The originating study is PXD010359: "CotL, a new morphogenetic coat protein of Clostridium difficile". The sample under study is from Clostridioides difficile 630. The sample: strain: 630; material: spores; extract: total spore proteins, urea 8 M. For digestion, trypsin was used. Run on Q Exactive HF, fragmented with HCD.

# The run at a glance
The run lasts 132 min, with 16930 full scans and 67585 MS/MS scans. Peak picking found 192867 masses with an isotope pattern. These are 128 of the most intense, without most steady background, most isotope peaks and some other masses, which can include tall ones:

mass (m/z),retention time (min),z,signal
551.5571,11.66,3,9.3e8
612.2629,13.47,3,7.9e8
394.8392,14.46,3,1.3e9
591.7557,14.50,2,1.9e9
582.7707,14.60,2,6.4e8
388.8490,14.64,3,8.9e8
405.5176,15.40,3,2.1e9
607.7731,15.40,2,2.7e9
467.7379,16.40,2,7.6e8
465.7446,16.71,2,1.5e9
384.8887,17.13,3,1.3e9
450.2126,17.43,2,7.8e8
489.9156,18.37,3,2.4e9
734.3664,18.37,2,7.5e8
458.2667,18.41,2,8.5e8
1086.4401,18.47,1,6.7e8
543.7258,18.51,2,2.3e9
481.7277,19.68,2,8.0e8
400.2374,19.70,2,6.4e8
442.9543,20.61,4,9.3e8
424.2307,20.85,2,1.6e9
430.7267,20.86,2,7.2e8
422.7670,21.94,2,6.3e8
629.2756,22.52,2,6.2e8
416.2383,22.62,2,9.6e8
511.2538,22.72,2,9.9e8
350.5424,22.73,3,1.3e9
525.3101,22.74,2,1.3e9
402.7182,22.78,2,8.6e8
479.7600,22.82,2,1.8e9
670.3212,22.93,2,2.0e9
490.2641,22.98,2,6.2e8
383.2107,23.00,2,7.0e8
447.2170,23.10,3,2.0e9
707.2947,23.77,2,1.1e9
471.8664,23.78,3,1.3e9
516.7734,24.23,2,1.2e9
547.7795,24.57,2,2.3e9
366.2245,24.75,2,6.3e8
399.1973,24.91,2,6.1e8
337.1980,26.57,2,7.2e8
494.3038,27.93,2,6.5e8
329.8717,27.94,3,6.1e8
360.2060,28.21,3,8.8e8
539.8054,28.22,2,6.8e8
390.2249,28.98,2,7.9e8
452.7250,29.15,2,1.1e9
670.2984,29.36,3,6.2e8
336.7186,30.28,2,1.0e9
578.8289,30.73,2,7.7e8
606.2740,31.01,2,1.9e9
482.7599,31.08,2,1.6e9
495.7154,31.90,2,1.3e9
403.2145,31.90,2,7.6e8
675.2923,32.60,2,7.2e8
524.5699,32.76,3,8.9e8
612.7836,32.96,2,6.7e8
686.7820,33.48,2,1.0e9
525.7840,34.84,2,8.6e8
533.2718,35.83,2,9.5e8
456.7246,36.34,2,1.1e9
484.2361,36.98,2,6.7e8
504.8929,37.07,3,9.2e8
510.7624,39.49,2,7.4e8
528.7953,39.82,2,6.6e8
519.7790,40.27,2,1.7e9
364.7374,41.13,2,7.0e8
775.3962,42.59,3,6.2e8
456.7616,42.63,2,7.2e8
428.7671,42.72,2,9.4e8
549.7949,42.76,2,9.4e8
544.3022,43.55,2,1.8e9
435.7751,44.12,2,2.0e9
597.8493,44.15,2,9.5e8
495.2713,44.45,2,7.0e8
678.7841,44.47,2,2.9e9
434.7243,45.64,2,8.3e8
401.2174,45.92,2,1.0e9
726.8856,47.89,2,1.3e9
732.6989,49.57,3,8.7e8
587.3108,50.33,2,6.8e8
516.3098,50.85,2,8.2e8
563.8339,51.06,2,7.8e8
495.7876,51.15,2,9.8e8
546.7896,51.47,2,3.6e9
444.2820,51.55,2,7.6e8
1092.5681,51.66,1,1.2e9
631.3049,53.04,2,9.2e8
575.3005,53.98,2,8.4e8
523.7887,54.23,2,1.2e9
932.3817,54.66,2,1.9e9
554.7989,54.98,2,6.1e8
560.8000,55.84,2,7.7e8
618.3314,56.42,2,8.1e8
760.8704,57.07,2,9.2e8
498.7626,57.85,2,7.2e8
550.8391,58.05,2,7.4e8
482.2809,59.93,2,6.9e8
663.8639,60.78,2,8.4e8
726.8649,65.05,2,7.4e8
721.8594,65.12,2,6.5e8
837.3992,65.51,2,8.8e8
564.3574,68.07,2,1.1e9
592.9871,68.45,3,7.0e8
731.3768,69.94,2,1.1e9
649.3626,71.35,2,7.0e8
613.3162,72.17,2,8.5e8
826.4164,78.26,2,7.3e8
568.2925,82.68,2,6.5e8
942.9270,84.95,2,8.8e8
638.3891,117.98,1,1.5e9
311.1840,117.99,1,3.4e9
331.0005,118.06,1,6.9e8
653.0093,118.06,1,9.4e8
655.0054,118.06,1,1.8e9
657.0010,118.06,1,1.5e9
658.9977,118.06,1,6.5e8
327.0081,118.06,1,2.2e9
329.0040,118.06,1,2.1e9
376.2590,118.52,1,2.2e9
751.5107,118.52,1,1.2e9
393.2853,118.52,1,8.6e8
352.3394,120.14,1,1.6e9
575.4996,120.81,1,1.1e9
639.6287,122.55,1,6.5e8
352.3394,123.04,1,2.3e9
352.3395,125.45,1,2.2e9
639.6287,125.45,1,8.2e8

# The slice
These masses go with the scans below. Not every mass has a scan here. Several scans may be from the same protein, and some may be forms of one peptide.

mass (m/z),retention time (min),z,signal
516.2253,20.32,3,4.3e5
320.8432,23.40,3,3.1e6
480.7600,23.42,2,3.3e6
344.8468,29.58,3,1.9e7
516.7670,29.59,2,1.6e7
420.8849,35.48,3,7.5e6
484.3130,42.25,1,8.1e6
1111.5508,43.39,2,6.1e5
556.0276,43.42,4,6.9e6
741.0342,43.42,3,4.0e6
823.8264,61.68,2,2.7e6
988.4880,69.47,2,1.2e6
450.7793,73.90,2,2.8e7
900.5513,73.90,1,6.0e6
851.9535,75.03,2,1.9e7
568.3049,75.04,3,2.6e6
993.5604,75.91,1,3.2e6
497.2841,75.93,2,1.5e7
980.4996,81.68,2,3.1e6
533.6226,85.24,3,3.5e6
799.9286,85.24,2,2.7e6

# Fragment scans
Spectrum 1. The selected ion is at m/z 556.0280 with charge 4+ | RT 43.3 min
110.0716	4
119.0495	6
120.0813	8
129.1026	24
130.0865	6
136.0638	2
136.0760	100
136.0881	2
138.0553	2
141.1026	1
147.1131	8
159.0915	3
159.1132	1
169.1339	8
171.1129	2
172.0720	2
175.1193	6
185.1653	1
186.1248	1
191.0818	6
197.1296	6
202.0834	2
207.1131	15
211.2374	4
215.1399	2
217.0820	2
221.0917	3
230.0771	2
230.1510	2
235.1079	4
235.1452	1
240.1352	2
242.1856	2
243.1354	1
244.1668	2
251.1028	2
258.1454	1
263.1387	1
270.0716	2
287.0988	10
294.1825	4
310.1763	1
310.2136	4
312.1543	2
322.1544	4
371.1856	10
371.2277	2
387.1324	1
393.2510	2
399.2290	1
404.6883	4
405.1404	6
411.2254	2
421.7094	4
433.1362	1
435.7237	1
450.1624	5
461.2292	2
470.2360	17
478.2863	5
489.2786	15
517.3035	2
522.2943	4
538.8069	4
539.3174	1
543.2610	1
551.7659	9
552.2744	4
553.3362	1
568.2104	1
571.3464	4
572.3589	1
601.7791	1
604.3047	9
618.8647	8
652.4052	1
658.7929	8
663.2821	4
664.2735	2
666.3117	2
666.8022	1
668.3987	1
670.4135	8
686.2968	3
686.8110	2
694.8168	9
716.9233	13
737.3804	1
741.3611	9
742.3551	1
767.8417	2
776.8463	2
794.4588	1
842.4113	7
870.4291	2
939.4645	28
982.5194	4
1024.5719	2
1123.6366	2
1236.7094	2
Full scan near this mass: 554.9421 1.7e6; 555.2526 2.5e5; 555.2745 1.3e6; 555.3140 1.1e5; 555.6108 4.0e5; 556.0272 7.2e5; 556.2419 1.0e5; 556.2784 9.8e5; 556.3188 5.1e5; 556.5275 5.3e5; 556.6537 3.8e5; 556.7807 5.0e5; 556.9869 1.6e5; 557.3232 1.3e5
Peak annotations:
136.0760 immonium Y
939.4645 y9+
470.2360 y9++
489.2786 y5+
287.0988 GND internal
371.1856 y7++
551.7659 y10++
604.3047 y6+
694.8168 y13++
741.3611 y7+
670.4135 b6+
842.4113 y8+
175.1193 y1+
450.1624 YGND internal
421.7094 y8++
110.0716 immonium H
571.3464 b5+
221.0917 YG internal
686.2968 y13-NH3++
461.2292 y9-H2O++
230.0771 ND internal
371.2277 b3+
172.0720 GN internal
202.0834 ND-CO internal
215.1399 EL-CO internal
240.1352 KE-H2O internal
242.1856 b2+
230.1510 KE-CO internal
243.1354 EL internal
553.3362 b5-H2O+
235.1452 VY-CO internal
258.1454 KE internal
263.1387 VY internal
652.4052 b6-H2O+
Candidate sequences:
1. LKELSVYGNDYPTHDGTGVR (confidence 0.99)
Protein: UDP-glucose 4-epimerase (galE, Q183E8)

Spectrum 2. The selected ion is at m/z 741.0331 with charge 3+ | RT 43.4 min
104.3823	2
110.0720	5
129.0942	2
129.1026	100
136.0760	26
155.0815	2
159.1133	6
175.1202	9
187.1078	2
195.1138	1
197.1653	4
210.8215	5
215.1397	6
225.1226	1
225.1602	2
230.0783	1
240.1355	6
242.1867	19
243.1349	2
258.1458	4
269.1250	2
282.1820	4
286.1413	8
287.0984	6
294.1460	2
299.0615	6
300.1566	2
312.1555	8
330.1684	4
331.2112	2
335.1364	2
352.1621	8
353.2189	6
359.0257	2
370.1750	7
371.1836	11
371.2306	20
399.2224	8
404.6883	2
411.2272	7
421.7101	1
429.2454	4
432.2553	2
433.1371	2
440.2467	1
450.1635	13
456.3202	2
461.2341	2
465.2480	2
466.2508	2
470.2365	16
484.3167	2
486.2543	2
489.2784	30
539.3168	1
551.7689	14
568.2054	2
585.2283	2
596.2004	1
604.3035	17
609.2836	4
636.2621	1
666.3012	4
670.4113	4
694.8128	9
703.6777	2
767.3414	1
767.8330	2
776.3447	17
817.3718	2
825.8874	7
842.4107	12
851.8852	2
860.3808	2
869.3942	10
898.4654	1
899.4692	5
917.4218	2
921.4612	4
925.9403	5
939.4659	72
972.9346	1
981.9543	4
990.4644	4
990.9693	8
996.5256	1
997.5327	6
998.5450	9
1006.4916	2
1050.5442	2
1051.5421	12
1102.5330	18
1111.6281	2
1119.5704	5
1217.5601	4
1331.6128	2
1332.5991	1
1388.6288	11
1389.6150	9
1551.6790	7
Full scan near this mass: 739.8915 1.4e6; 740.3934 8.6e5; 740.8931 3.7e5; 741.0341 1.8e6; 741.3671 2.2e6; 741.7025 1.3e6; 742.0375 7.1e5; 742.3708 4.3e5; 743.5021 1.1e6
Same neutral mass as scan 1, in a different charge state and at about the same time. The peaks in common include scan 1's y6+, y7++, y8+, y8++, y9+, y9++, y10++ and y13++.
Peak annotations:
939.4659 y9+
489.2784 y5+
136.0760 immonium Y
371.2306 b3+
242.1867 b2+
1102.5330 y10+
776.3447 y14++
604.3035 y6+
470.2365 y9++
551.7689 y10++
450.1635 YGND internal
842.4107 y8+
1388.6288 y13+
371.1836 y7++
869.3942 y16++
175.1202 y1+
694.8128 y13++
312.1555 ELS-H2O internal
990.9693 y18++ 13C
1551.6790 y14+
825.8874 y15++
353.2189 b3-H2O+
240.1355 KE-H2O internal
159.1133 SV-CO internal
215.1397 EL-CO internal
287.0984 GND internal
1119.5704 b10+
110.0720 immonium H
925.9403 y17++
990.4644 y18++
1217.5601 y11+
921.4612 y9-H2O+
981.9543 y18-NH3++
670.4113 b6+
609.2836 y11++
258.1458 KE internal
330.1684 ELS internal
666.3012 y12++
243.1349 EL internal
767.8330 y14-NH3++
331.2112 y3+
484.3167 b4+
1331.6128 y12+
432.2553 y4+
335.1364 YGN internal
225.1602 b2-NH3+
860.3808 y16-H2O++
294.1460 y6-NH3++
456.3202 a4+
187.1078 SV internal
917.4218 y17-NH3++
817.3718 y15-NH3++
461.2341 y9-H2O++
225.1226 EL-H2O internal
421.7101 y8++
230.0783 ND internal
767.3414 y14-H2O++
Candidate sequences:
1. LKELSVYGNDYPTHDGTGVR (confidence 0.99)
Protein: UDP-glucose 4-epimerase (galE, Q183E8)

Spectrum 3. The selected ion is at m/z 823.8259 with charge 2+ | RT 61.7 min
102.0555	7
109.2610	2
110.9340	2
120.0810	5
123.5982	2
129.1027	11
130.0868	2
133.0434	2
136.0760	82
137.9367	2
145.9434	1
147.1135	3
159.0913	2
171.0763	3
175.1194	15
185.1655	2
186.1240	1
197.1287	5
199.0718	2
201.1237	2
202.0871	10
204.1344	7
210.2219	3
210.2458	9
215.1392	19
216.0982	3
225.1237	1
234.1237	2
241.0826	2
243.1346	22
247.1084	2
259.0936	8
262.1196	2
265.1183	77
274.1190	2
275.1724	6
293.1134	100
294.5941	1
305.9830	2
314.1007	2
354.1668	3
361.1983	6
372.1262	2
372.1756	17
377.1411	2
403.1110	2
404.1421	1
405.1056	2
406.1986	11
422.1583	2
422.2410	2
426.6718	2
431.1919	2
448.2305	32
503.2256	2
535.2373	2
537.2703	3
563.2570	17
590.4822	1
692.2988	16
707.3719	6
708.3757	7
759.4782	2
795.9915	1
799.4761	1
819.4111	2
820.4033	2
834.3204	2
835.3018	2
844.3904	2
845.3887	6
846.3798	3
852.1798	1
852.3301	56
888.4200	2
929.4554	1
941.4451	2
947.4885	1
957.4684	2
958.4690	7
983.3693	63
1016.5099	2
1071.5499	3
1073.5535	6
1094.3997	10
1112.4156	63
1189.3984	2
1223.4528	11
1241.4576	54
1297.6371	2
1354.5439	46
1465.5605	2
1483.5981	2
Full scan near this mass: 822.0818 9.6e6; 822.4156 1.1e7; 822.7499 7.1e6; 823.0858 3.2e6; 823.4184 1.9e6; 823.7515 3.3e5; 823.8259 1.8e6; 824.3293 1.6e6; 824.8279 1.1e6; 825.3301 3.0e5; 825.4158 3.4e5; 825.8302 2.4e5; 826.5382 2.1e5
Peak annotations:
293.1134 b2+
136.0760 immonium Y
265.1183 a2+
983.3693 y7+
1112.4156 y8+
852.3301 y6+
1241.4576 y9+
1354.5439 y10+
448.2305 y3+
243.1346 EL internal
215.1392 EL-CO internal
563.2570 y4+
372.1756 ELE internal
692.2988 y5+
175.1194 y1+
406.1986 b3+
1223.4528 y9-H2O+
1094.3997 y8-H2O+
259.0936 EE internal
102.0555 immonium E
361.1983 y2+
354.1668 ELE-H2O internal
535.2373 b4+
241.0826 EE-H2O internal
1483.5981 y11+
426.6718 y6++
159.0913 immonium W
835.3018 y6-NH3+
834.3204 y6-H2O+
133.0434 immonium C(cam)
274.1190 SW internal
405.1056 C[Carbamidomethyl]ED internal
1465.5605 y11-H2O+
225.1237 EL-H2O internal
Candidate sequences:
1. YELEEMC[Carbamidomethyl]EDSWR (confidence 0.99)
Protein: UDP-glucose 4-epimerase (galE, Q183E8)

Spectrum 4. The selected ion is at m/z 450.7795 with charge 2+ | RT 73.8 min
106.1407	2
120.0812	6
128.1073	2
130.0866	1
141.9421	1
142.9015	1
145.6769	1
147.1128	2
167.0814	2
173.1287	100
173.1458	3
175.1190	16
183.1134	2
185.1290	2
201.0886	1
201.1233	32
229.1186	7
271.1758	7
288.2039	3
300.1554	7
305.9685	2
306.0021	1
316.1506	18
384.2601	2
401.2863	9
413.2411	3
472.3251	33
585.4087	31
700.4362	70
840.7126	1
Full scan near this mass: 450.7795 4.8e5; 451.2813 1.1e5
Peak annotations:
173.1287 a2+
700.4362 y6+
472.3251 y4+
201.1233 b2+
585.4087 y5+
316.1506 b3+
175.1190 y1+
401.2863 y3+
300.1554 DIA internal
229.1186 LD internal
271.1758 y2-NH3+
288.2039 y2+
413.2411 LDIA internal
185.1290 IA internal
384.2601 y3-NH3+
183.1134 b2-H2O+
Candidate sequences:
1. SLDIALLR (confidence 0.99)
Protein: UDP-glucose 4-epimerase (galE, Q183E8)

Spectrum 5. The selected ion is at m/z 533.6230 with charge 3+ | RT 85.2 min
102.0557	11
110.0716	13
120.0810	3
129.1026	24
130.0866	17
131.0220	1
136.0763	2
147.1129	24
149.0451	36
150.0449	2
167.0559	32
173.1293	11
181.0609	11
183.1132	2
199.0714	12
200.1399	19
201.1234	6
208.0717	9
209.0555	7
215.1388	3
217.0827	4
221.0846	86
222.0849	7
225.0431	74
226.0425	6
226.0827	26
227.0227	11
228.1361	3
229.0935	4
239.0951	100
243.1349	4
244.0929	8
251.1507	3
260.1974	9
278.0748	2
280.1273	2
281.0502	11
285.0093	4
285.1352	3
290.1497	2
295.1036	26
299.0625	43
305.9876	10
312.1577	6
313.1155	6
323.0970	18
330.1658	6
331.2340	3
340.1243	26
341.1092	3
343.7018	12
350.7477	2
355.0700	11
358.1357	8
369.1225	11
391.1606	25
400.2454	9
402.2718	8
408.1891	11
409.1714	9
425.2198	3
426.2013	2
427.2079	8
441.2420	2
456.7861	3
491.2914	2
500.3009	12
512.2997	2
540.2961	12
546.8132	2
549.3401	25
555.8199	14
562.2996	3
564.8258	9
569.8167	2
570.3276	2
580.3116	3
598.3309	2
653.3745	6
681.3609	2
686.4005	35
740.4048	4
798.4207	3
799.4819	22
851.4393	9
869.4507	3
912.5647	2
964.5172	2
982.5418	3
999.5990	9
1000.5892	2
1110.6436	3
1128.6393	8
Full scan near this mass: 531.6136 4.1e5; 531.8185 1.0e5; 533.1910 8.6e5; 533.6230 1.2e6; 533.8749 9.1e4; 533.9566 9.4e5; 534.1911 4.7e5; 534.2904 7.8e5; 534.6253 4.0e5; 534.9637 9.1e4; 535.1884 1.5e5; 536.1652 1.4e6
Peak annotations:
686.4005 y6+
340.1243 b3-H2O+
226.0827 b2-H2O+
549.3401 y5+
129.1026 y1-H2O+
147.1129 y1+
799.4819 y7+
130.0866 y1-NH3+
555.8199 y10-H2O++
110.0716 immonium H
500.3009 y9++
343.7018 y6++
102.0557 a1+
564.8258 y10++
400.2454 y7++
999.5990 y9+
260.1974 y2+
402.2718 y4+
244.0929 b2+
1128.6393 y10+
358.1357 b3+
427.2079 HFAA internal
312.1577 IES-H2O internal
330.1658 IES internal
331.2340 y3+
341.1092 b3-NH3+
456.7861 y8++
120.0810 immonium F
290.1497 FAA internal
912.5647 y8+
Candidate sequences:
1. ENNIESIIHFAALK (confidence 0.99)
Protein: UDP-glucose 4-epimerase (galE, Q183E8)

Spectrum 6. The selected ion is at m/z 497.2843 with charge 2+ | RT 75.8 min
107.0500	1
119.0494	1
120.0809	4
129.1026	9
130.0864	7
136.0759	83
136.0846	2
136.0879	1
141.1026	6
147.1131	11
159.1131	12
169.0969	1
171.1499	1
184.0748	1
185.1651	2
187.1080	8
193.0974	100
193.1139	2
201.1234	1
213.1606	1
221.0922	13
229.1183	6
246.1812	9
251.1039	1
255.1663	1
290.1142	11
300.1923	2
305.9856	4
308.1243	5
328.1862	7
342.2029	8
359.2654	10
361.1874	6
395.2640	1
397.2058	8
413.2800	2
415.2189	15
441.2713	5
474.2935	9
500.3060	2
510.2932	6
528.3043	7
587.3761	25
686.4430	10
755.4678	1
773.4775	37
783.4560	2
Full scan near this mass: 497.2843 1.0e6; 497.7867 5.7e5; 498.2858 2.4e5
Peak annotations:
193.0974 a2+
136.0759 immonium Y
773.4775 y7+
587.3761 y5+
415.2189 SVLD internal
221.0922 b2+
159.1131 SV-CO internal
147.1131 y1+
290.1142 b3-H2O+
686.4430 y6+
359.2654 y3+
474.2935 y4+
129.1026 y1-H2O+
246.1812 y2+
342.2029 LDL internal
187.1080 SV internal
328.1862 VLD internal
130.0864 y1-NH3+
229.1183 LD internal
441.2713 VLDL internal
308.1243 b3+
185.1651 VL-CO internal
300.1923 SVL internal
755.4678 y7-H2O+
213.1606 VL internal
201.1234 LD-CO internal
251.1039 YS internal
169.0969 SV-H2O internal
Candidate sequences:
1. GYSVLDLVK (confidence 0.99)
Protein: UDP-glucose 4-epimerase (galE, Q183E8)

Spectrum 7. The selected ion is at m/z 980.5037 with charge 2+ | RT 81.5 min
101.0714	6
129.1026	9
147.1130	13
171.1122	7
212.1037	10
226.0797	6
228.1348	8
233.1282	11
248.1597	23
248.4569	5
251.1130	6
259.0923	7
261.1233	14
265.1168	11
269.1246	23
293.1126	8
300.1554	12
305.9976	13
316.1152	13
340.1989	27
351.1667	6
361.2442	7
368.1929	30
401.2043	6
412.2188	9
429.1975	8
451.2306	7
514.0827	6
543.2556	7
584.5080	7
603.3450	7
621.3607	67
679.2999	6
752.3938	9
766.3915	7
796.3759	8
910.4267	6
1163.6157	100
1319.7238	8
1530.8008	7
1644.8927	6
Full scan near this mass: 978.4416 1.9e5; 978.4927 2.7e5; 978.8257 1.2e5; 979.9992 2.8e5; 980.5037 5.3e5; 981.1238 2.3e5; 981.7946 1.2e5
Peak annotations:
1163.6157 y10+
621.3607 y5+
368.1929 PNGV internal
269.1246 PNG internal
248.1597 y2+
261.1233 PY internal
316.1152 GEE internal
147.1130 y1+
300.1554 b3+
233.1282 PY-CO internal
212.1037 PN internal
129.1026 y1-H2O+
412.2188 PSNL internal
752.3938 y6+
796.3759 b8+
228.1348 NL internal
429.1975 b4+
603.3450 y5-H2O+
259.0923 EE internal
361.2442 y3+
171.1122 b2+
1530.8008 y14+
543.2556 PSNLM internal
401.2043 a4+
679.2999 b7-H2O+
Candidate sequences:
1. IGEEPNGVPSNLMPYITK with an M+1 precursor (confidence 0.99)
Protein: UDP-glucose 4-epimerase (galE, Q183E8)

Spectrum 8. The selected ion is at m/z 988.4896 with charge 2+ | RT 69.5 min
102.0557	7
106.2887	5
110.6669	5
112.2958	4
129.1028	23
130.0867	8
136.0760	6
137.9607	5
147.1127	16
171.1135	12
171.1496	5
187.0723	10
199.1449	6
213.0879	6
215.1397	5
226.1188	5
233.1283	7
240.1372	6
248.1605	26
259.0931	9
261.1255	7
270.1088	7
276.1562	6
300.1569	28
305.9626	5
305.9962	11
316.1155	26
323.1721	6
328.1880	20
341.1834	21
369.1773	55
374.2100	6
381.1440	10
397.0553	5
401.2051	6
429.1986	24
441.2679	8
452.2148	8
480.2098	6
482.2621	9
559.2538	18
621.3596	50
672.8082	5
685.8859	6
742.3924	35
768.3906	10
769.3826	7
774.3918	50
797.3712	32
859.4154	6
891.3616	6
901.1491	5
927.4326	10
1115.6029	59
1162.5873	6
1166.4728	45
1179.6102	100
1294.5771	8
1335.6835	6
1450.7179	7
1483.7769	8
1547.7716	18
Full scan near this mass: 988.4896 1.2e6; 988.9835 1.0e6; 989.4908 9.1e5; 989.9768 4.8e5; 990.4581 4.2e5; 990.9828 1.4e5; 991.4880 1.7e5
Peak annotations:
1179.6102 y10+
1115.6029 y10-CH4SO+
369.1773 PN[Deamidated]GV internal
774.3918 y14++
621.3596 y5+
742.3924 y14-CH4SO++
797.3712 b8+
300.1569 b3+
316.1155 GEE internal
248.1605 y2+
429.1986 b4+
129.1028 y1-H2O+
341.1834 GVPS internal
559.2538 PSNLM[Oxidation] internal
1547.7716 y14+
147.1127 y1+
171.1135 b2+
187.0723 GE internal
768.3906 y6+
259.0931 EE internal
1483.7769 y14-CH4SO+
130.0867 y1-NH3+
1450.7179 y13+
261.1255 LM[Oxidation] internal
270.1088 PN[Deamidated]G internal
102.0557 immonium E
1162.5873 y10-NH3+
213.0879 PN[Deamidated] internal
401.2051 a4+
374.2100 PYI internal
1335.6835 y12+
136.0760 immonium Y
215.1397 IT internal
Candidate sequences:
1. IGEEPN[Deamidated]GVPSNLM[Oxidation]PYITK (confidence 0.98)
Protein: UDP-glucose 4-epimerase (galE, Q183E8)

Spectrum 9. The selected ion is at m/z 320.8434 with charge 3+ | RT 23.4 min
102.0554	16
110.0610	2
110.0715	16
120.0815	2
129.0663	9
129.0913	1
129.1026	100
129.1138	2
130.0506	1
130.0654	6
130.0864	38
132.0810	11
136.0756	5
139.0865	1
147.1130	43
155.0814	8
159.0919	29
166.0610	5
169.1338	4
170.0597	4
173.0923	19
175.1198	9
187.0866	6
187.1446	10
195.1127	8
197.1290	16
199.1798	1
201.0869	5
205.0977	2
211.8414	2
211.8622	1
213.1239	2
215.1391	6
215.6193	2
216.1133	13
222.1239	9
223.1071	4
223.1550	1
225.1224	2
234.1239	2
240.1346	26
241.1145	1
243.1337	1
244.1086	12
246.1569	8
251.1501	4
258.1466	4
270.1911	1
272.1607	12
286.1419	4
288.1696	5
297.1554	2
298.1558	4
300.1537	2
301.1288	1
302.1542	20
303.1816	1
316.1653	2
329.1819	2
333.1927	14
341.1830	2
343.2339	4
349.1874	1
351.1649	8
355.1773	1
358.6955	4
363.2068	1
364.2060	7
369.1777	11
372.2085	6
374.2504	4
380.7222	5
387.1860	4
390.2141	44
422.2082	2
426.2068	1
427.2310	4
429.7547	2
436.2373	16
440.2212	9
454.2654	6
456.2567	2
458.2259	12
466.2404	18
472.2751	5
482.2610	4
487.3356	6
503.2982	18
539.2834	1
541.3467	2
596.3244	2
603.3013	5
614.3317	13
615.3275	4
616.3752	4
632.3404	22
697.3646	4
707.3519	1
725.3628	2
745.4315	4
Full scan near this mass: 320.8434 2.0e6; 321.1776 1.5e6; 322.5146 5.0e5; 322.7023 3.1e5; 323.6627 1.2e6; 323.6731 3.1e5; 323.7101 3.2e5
Peak annotations:
129.1026 y1-H2O+
390.2141 y3+
147.1130 y1+
130.0864 y1-NH3+
159.0919 immonium W
632.3404 y5+
173.0923 a2+
503.2982 y4+
102.0554 immonium E
436.2373 y7-H2O++
333.1927 y2+
614.3317 y5-H2O+
458.2259 b4+
369.1777 EKE-H2O internal
372.2085 y6-NH3++
201.0869 b2+
380.7222 y6++
387.1860 EKE internal
316.1653 y2-NH3+
300.1537 ELG internal
329.1819 b3+
Candidate sequences:
1. AEKELGWK (confidence 0.99)
Protein: UDP-glucose 4-epimerase (galE, Q183E8)

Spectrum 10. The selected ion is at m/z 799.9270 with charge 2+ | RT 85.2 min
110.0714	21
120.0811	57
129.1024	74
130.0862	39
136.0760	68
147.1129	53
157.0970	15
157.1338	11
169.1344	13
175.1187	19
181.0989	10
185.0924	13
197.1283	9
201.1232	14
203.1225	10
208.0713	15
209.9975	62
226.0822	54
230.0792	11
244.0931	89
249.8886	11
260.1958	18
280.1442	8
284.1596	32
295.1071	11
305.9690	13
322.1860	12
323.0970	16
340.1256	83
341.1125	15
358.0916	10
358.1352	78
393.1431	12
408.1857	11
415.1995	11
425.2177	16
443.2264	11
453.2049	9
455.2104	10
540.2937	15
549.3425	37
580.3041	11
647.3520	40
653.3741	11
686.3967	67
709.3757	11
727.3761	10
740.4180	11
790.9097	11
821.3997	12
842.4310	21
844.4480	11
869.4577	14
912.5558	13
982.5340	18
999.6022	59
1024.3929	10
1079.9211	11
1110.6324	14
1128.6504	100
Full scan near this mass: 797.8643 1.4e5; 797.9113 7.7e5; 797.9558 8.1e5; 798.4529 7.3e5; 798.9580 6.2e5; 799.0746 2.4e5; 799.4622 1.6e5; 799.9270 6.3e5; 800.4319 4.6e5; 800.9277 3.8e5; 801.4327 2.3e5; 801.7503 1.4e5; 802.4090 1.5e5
Same neutral mass as scan 5, at another charge and at about the same time. Shared peaks include that scan's b3+, y1+, y2+, y5+, y6+, y8+, y9+ and y10+.
Peak annotations:
1128.6504 y10+
244.0931 b2+
340.1256 b3-H2O+
358.1352 b3+
129.1024 y1-H2O+
686.3967 y6+
999.6022 y9+
120.0811 immonium F
226.0822 b2-H2O+
147.1129 y1+
130.0862 y1-NH3+
549.3425 y5+
110.0714 immonium H
260.1958 y2+
341.1125 b3-NH3+
201.1232 SI internal
1110.6324 y10-H2O+
912.5558 y8+
790.9097 p-H2O++
453.2049 b4-H2O+
Candidate sequences:
1. ENNIESIIHFAALK (confidence 0.99)
Protein: UDP-glucose 4-epimerase (galE, Q183E8)

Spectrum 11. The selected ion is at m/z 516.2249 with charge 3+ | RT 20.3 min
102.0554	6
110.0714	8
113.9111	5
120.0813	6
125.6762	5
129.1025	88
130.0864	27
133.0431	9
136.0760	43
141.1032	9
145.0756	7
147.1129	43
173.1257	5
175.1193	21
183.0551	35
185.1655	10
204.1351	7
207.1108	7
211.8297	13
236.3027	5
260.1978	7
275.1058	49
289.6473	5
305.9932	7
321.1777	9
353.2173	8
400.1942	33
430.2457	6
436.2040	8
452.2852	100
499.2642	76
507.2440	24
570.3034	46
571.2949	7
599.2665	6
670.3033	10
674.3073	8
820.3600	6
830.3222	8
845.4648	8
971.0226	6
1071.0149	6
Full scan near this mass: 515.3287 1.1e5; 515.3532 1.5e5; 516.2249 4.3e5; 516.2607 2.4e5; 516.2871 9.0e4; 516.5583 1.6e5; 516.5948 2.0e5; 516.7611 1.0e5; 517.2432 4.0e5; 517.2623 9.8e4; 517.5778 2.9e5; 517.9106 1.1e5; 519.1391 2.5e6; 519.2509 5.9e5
Peak annotations:
129.1025 y1-H2O+
499.2642 b5+
570.3034 b6+
147.1129 y1+
136.0760 immonium Y
400.1942 b4+
130.0864 y1-NH3+
507.2440 y5+
670.3033 y6+
321.1777 y3+
133.0431 immonium C(cam)
436.2040 y4+
Candidate sequences:
1. RAGDVAM[Oxidation]C[Carbamidomethyl]YADSSK (confidence 0.99)
Protein: UDP-glucose 4-epimerase (galE, Q183E8)

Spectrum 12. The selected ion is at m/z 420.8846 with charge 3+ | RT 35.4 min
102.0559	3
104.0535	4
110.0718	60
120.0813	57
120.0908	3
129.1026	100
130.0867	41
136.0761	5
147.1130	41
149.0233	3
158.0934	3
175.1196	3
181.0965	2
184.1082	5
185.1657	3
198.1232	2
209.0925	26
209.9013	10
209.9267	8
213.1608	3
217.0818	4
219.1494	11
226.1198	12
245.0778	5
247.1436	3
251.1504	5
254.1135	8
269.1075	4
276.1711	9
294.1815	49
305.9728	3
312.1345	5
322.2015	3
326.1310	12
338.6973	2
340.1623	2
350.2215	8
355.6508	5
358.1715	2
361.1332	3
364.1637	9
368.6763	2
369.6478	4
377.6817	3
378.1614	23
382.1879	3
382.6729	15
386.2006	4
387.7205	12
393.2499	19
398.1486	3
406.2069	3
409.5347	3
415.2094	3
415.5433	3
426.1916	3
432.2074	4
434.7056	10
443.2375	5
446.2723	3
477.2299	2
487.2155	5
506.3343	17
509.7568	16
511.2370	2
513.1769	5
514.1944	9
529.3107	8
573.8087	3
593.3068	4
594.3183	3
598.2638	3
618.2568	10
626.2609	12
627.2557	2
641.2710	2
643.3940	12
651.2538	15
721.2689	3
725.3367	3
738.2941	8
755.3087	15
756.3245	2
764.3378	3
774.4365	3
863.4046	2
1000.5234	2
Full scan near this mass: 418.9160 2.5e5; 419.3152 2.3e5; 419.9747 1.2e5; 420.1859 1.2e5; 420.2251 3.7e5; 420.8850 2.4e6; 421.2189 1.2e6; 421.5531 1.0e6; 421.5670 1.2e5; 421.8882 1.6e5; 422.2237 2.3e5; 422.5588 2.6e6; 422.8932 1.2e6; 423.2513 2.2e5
Peak annotations:
129.1026 y1-H2O+
110.0718 immonium H
120.0813 immonium F
294.1815 y2+
147.1130 y1+
130.0867 y1-NH3+
378.1614 b6++
393.2499 y3+
506.3343 y4+
509.7568 y8++
755.3087 b6+
226.1198 b2-NH3+
387.7205 y6++
643.3940 y5+
219.1494 VF-CO internal
618.2568 b5+
434.7056 b7++
276.1711 y2-H2O+
738.2941 b6-NH3+
350.2215 HIV internal
245.0778 DE internal
443.2375 y7-H2O++
513.1769 DEMH internal
251.1504 HI internal
487.2155 b4+
217.0818 DE-CO internal
104.0535 immonium M
269.1075 MH internal
369.6478 b6-NH3++
573.8087 y9++
415.5433 p-NH3+++ 13C
102.0559 immonium E
247.1436 VF internal
398.1486 EMH internal
426.1916 b7-NH3++
415.2094 p-NH3+++
213.1608 IV internal
322.2015 y5++
774.4365 y6+
185.1657 IV-CO internal
511.2370 EMHI internal
358.1715 b3+
340.1623 b3-H2O+
Candidate sequences:
1. NKDEMHIVFK (confidence 0.99)
Protein: UDP-glucose 4-epimerase (galE, Q183E8)

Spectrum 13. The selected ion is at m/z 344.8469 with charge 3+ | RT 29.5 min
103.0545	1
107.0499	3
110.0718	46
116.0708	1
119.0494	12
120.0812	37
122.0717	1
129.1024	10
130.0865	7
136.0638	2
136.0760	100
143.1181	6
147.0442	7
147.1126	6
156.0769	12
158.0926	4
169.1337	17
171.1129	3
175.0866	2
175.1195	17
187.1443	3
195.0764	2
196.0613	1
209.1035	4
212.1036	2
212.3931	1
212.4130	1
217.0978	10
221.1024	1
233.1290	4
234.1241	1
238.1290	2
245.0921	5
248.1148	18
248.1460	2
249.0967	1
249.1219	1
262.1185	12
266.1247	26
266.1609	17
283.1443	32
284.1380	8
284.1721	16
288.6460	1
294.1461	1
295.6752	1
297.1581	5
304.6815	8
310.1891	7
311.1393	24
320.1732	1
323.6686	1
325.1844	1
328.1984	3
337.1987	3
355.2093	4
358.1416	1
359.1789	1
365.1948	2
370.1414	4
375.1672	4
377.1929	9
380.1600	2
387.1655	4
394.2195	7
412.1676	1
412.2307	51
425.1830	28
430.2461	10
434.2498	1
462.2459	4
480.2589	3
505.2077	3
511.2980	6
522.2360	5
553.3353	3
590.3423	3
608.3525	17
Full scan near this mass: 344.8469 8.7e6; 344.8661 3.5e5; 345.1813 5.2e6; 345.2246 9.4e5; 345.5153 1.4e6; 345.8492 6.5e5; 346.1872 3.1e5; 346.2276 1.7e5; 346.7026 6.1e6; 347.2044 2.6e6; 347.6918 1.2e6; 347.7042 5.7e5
Peak annotations:
136.0760 immonium Y
412.2307 y4+
110.0718 immonium H
120.0812 immonium F
283.1443 a2+
425.1830 b3+
266.1247 GAH internal
311.1393 b2+
608.3525 y6+
266.1609 y2-H2O+
284.1721 y2+
262.1185 FN internal
129.1024 y1-H2O+
304.6815 y6++
130.0865 y1-NH3+
394.2195 y4-H2O+
147.1126 y1+
511.2980 y5+
522.2360 b4+
209.1035 AH internal
462.2459 PVGAH internal
355.2093 y3+
505.2077 b4-NH3+
337.1987 y3-H2O+
212.1036 NP internal
365.1948 VGAH internal
234.1241 FN-CO internal
Candidate sequences:
1. YFNPVGAHK (confidence 0.99)
Protein: UDP-glucose 4-epimerase (galE, Q183E8)

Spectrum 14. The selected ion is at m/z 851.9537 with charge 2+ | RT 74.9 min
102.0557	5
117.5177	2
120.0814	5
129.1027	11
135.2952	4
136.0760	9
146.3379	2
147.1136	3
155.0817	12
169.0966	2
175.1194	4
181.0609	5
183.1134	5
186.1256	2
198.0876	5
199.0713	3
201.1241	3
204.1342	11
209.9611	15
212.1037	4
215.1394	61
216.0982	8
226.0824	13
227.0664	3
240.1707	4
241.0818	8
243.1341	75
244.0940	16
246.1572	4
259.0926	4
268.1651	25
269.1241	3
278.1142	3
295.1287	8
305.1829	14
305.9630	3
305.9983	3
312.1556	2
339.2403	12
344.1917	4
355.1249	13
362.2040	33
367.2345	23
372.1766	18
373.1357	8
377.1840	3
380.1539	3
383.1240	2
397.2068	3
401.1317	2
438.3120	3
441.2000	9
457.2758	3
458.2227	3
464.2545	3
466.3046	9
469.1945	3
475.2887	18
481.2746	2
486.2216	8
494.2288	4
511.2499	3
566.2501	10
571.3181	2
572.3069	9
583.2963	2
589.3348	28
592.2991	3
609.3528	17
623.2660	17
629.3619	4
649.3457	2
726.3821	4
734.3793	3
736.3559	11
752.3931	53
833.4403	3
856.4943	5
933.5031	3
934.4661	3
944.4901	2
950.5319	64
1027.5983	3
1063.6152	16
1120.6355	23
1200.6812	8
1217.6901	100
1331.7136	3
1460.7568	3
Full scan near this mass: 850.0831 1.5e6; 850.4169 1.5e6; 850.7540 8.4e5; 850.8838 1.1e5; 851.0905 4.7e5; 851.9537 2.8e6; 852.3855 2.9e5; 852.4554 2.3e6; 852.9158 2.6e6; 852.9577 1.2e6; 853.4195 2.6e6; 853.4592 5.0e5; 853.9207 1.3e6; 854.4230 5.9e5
Peak annotations:
1217.6901 y12+
243.1341 b2+
950.5319 y9+
215.1394 a2+
752.3931 y7+
362.2040 y4+
589.3348 y6+
268.1651 PGL internal
1120.6355 y11+
367.2345 PGLV internal
475.2887 y5+
372.1766 b3+
623.2660 b6-NH3+
609.3528 y12++
244.0940 EN internal
1063.6152 y10+
305.1829 y3+
226.0824 EN-H2O internal
355.1249 EEN-H2O internal
155.0817 PG internal
129.1027 y1-H2O+
204.1342 y2+
736.3559 b7-NH3+
566.2501 b5-NH3+
136.0760 immonium Y
466.3046 PGLVV internal
572.3069 y6-NH3+
373.1357 EEN internal
241.0818 EE-H2O internal
216.0982 GTG internal
486.2216 b4+
102.0557 immonium E
198.0876 GTG-H2O internal
629.3619 PGLVVY internal
344.1917 y4-H2O+
259.0926 EE internal
212.1037 NP internal
147.1136 y1+
457.2758 y5-H2O+
933.5031 b9-H2O+
458.2227 a4+
734.3793 y7-H2O+
377.1840 VYN internal
469.1945 b4-NH3+
278.1142 YN internal
269.1241 NPG internal
186.1256 y2-H2O+
571.3181 y6-H2O+
Candidate sequences:
1. LEENPGLVVYNLGTGK (confidence 0.99)
Protein: UDP-glucose 4-epimerase (galE, Q183E8)

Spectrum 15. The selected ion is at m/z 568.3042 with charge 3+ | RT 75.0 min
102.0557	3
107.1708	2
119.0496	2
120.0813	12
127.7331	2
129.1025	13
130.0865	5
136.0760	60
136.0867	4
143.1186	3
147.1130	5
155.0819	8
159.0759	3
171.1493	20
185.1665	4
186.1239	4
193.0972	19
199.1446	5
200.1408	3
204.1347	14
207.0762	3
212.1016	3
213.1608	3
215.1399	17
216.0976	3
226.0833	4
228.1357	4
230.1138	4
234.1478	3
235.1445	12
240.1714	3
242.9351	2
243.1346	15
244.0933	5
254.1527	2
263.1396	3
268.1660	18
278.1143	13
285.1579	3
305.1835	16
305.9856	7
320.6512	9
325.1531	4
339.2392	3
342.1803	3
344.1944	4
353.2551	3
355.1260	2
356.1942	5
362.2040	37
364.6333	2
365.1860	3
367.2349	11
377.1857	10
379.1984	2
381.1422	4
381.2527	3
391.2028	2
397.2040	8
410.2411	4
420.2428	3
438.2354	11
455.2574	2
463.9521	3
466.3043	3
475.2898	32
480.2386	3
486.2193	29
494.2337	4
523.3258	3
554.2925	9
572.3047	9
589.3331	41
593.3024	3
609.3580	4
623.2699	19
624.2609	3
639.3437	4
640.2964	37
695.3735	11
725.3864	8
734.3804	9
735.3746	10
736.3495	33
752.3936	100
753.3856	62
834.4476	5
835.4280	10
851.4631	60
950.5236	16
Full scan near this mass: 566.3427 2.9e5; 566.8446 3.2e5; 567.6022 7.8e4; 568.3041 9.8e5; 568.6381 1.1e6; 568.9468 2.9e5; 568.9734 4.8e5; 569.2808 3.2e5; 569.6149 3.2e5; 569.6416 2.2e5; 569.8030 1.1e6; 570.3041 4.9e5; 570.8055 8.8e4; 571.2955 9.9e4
The same neutral mass as scan 14, at another charge and at about the same time. Shared peaks include scan 14's y2+, y3+, y4+, y5+, y6+, y7+, y9+ and y12++.
Peak annotations:
752.3936 y7+
753.3856 b7+
851.4631 y8+
136.0760 immonium Y
589.3331 y6+
640.2964 b6+
362.2040 y4+
736.3495 b7-NH3+
475.2898 y5+
486.2193 b4+
171.1493 VV-CO internal
623.2699 b6-NH3+
268.1660 PGL internal
215.1399 a2+
950.5236 y9+
305.1835 y3+
243.1346 b2+
204.1347 y2+
278.1143 YN internal
129.1025 y1-H2O+
235.1445 VY-CO internal
367.2349 PGLV internal
735.3746 b7-H2O+
835.4280 b8-NH3+
377.1857 VYN internal
572.3047 y6-NH3+
734.3804 y7-H2O+
725.3864 a7+
155.0819 PG internal
834.4476 b8-H2O+
147.1130 y1+
199.1446 VV internal
244.0933 EN internal
130.0865 y1-NH3+
228.1357 NL internal
609.3580 y12++
186.1239 y2-H2O+
185.1665 LV-CO internal
344.1944 y4-H2O+
226.0833 EN-H2O internal
263.1396 VY internal
102.0557 immonium E
466.3043 PGLVV internal
200.1408 NL-CO internal
212.1016 NP internal
213.1608 LV internal
216.0976 GTG internal
159.0759 GT internal
285.1579 NLG internal
Candidate sequences:
1. LEENPGLVVYNLGTGK (confidence 0.99)
Protein: UDP-glucose 4-epimerase (galE, Q183E8)

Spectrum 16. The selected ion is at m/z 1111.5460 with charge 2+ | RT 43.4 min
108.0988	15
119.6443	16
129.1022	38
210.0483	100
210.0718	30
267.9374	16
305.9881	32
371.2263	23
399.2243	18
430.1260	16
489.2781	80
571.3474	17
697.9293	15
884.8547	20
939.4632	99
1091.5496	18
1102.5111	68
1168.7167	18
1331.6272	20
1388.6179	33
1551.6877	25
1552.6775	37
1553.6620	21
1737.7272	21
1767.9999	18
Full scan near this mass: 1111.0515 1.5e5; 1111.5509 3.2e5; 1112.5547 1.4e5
Peak annotations:
939.4632 y9+
489.2781 y5+
1102.5111 y10+
1388.6179 y13+
1551.6877 y14+
371.2263 b3+
571.3474 b5+
Candidate sequences:
1. LKELSVYGNDYPTHDGTGVR with an M+1 precursor (confidence 0.90)
Protein: UDP-glucose 4-epimerase (galE, Q183E8)

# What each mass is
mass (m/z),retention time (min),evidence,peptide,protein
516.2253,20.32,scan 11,RAGDVAM[Oxidation]C[Carbamidomethyl]YADSSK,galE
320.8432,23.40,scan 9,AEKELGWK,galE
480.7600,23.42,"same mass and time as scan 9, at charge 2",AEKELGWK,galE
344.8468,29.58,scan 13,YFNPVGAHK,galE
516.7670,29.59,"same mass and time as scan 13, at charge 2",YFNPVGAHK,galE
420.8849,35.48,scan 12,NKDEMHIVFK,galE
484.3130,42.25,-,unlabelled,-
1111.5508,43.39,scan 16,LKELSVYGNDYPTHDGTGVR with an M+1 precursor,galE
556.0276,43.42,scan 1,LKELSVYGNDYPTHDGTGVR,galE
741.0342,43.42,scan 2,LKELSVYGNDYPTHDGTGVR,galE
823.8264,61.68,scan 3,YELEEMC[Carbamidomethyl]EDSWR,galE
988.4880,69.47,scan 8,IGEEPN[Deamidated]GVPSNLM[Oxidation]PYITK,galE
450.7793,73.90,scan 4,SLDIALLR,galE
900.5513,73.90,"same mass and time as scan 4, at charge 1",SLDIALLR,galE
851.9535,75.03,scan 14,LEENPGLVVYNLGTGK,galE
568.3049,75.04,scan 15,LEENPGLVVYNLGTGK,galE
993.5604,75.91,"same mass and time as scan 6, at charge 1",GYSVLDLVK,galE
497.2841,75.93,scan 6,GYSVLDLVK,galE
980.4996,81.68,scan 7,IGEEPNGVPSNLMPYITK with an M+1 precursor,galE
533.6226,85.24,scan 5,ENNIESIIHFAALK,galE
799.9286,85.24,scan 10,ENNIESIIHFAALK,galE

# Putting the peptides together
- Scans 1, 2, 3, 4, 5, 6, 7, 8, 9, 10, 11, 12, 13, 14, 15 and 16: 11 peptides of UDP-glucose 4-epimerase (galE, Q183E8). These scans cover residues 61-84, 168-184, 188-205, 211-230, 249-273, 291-312 and 315-326 of its 337 residues.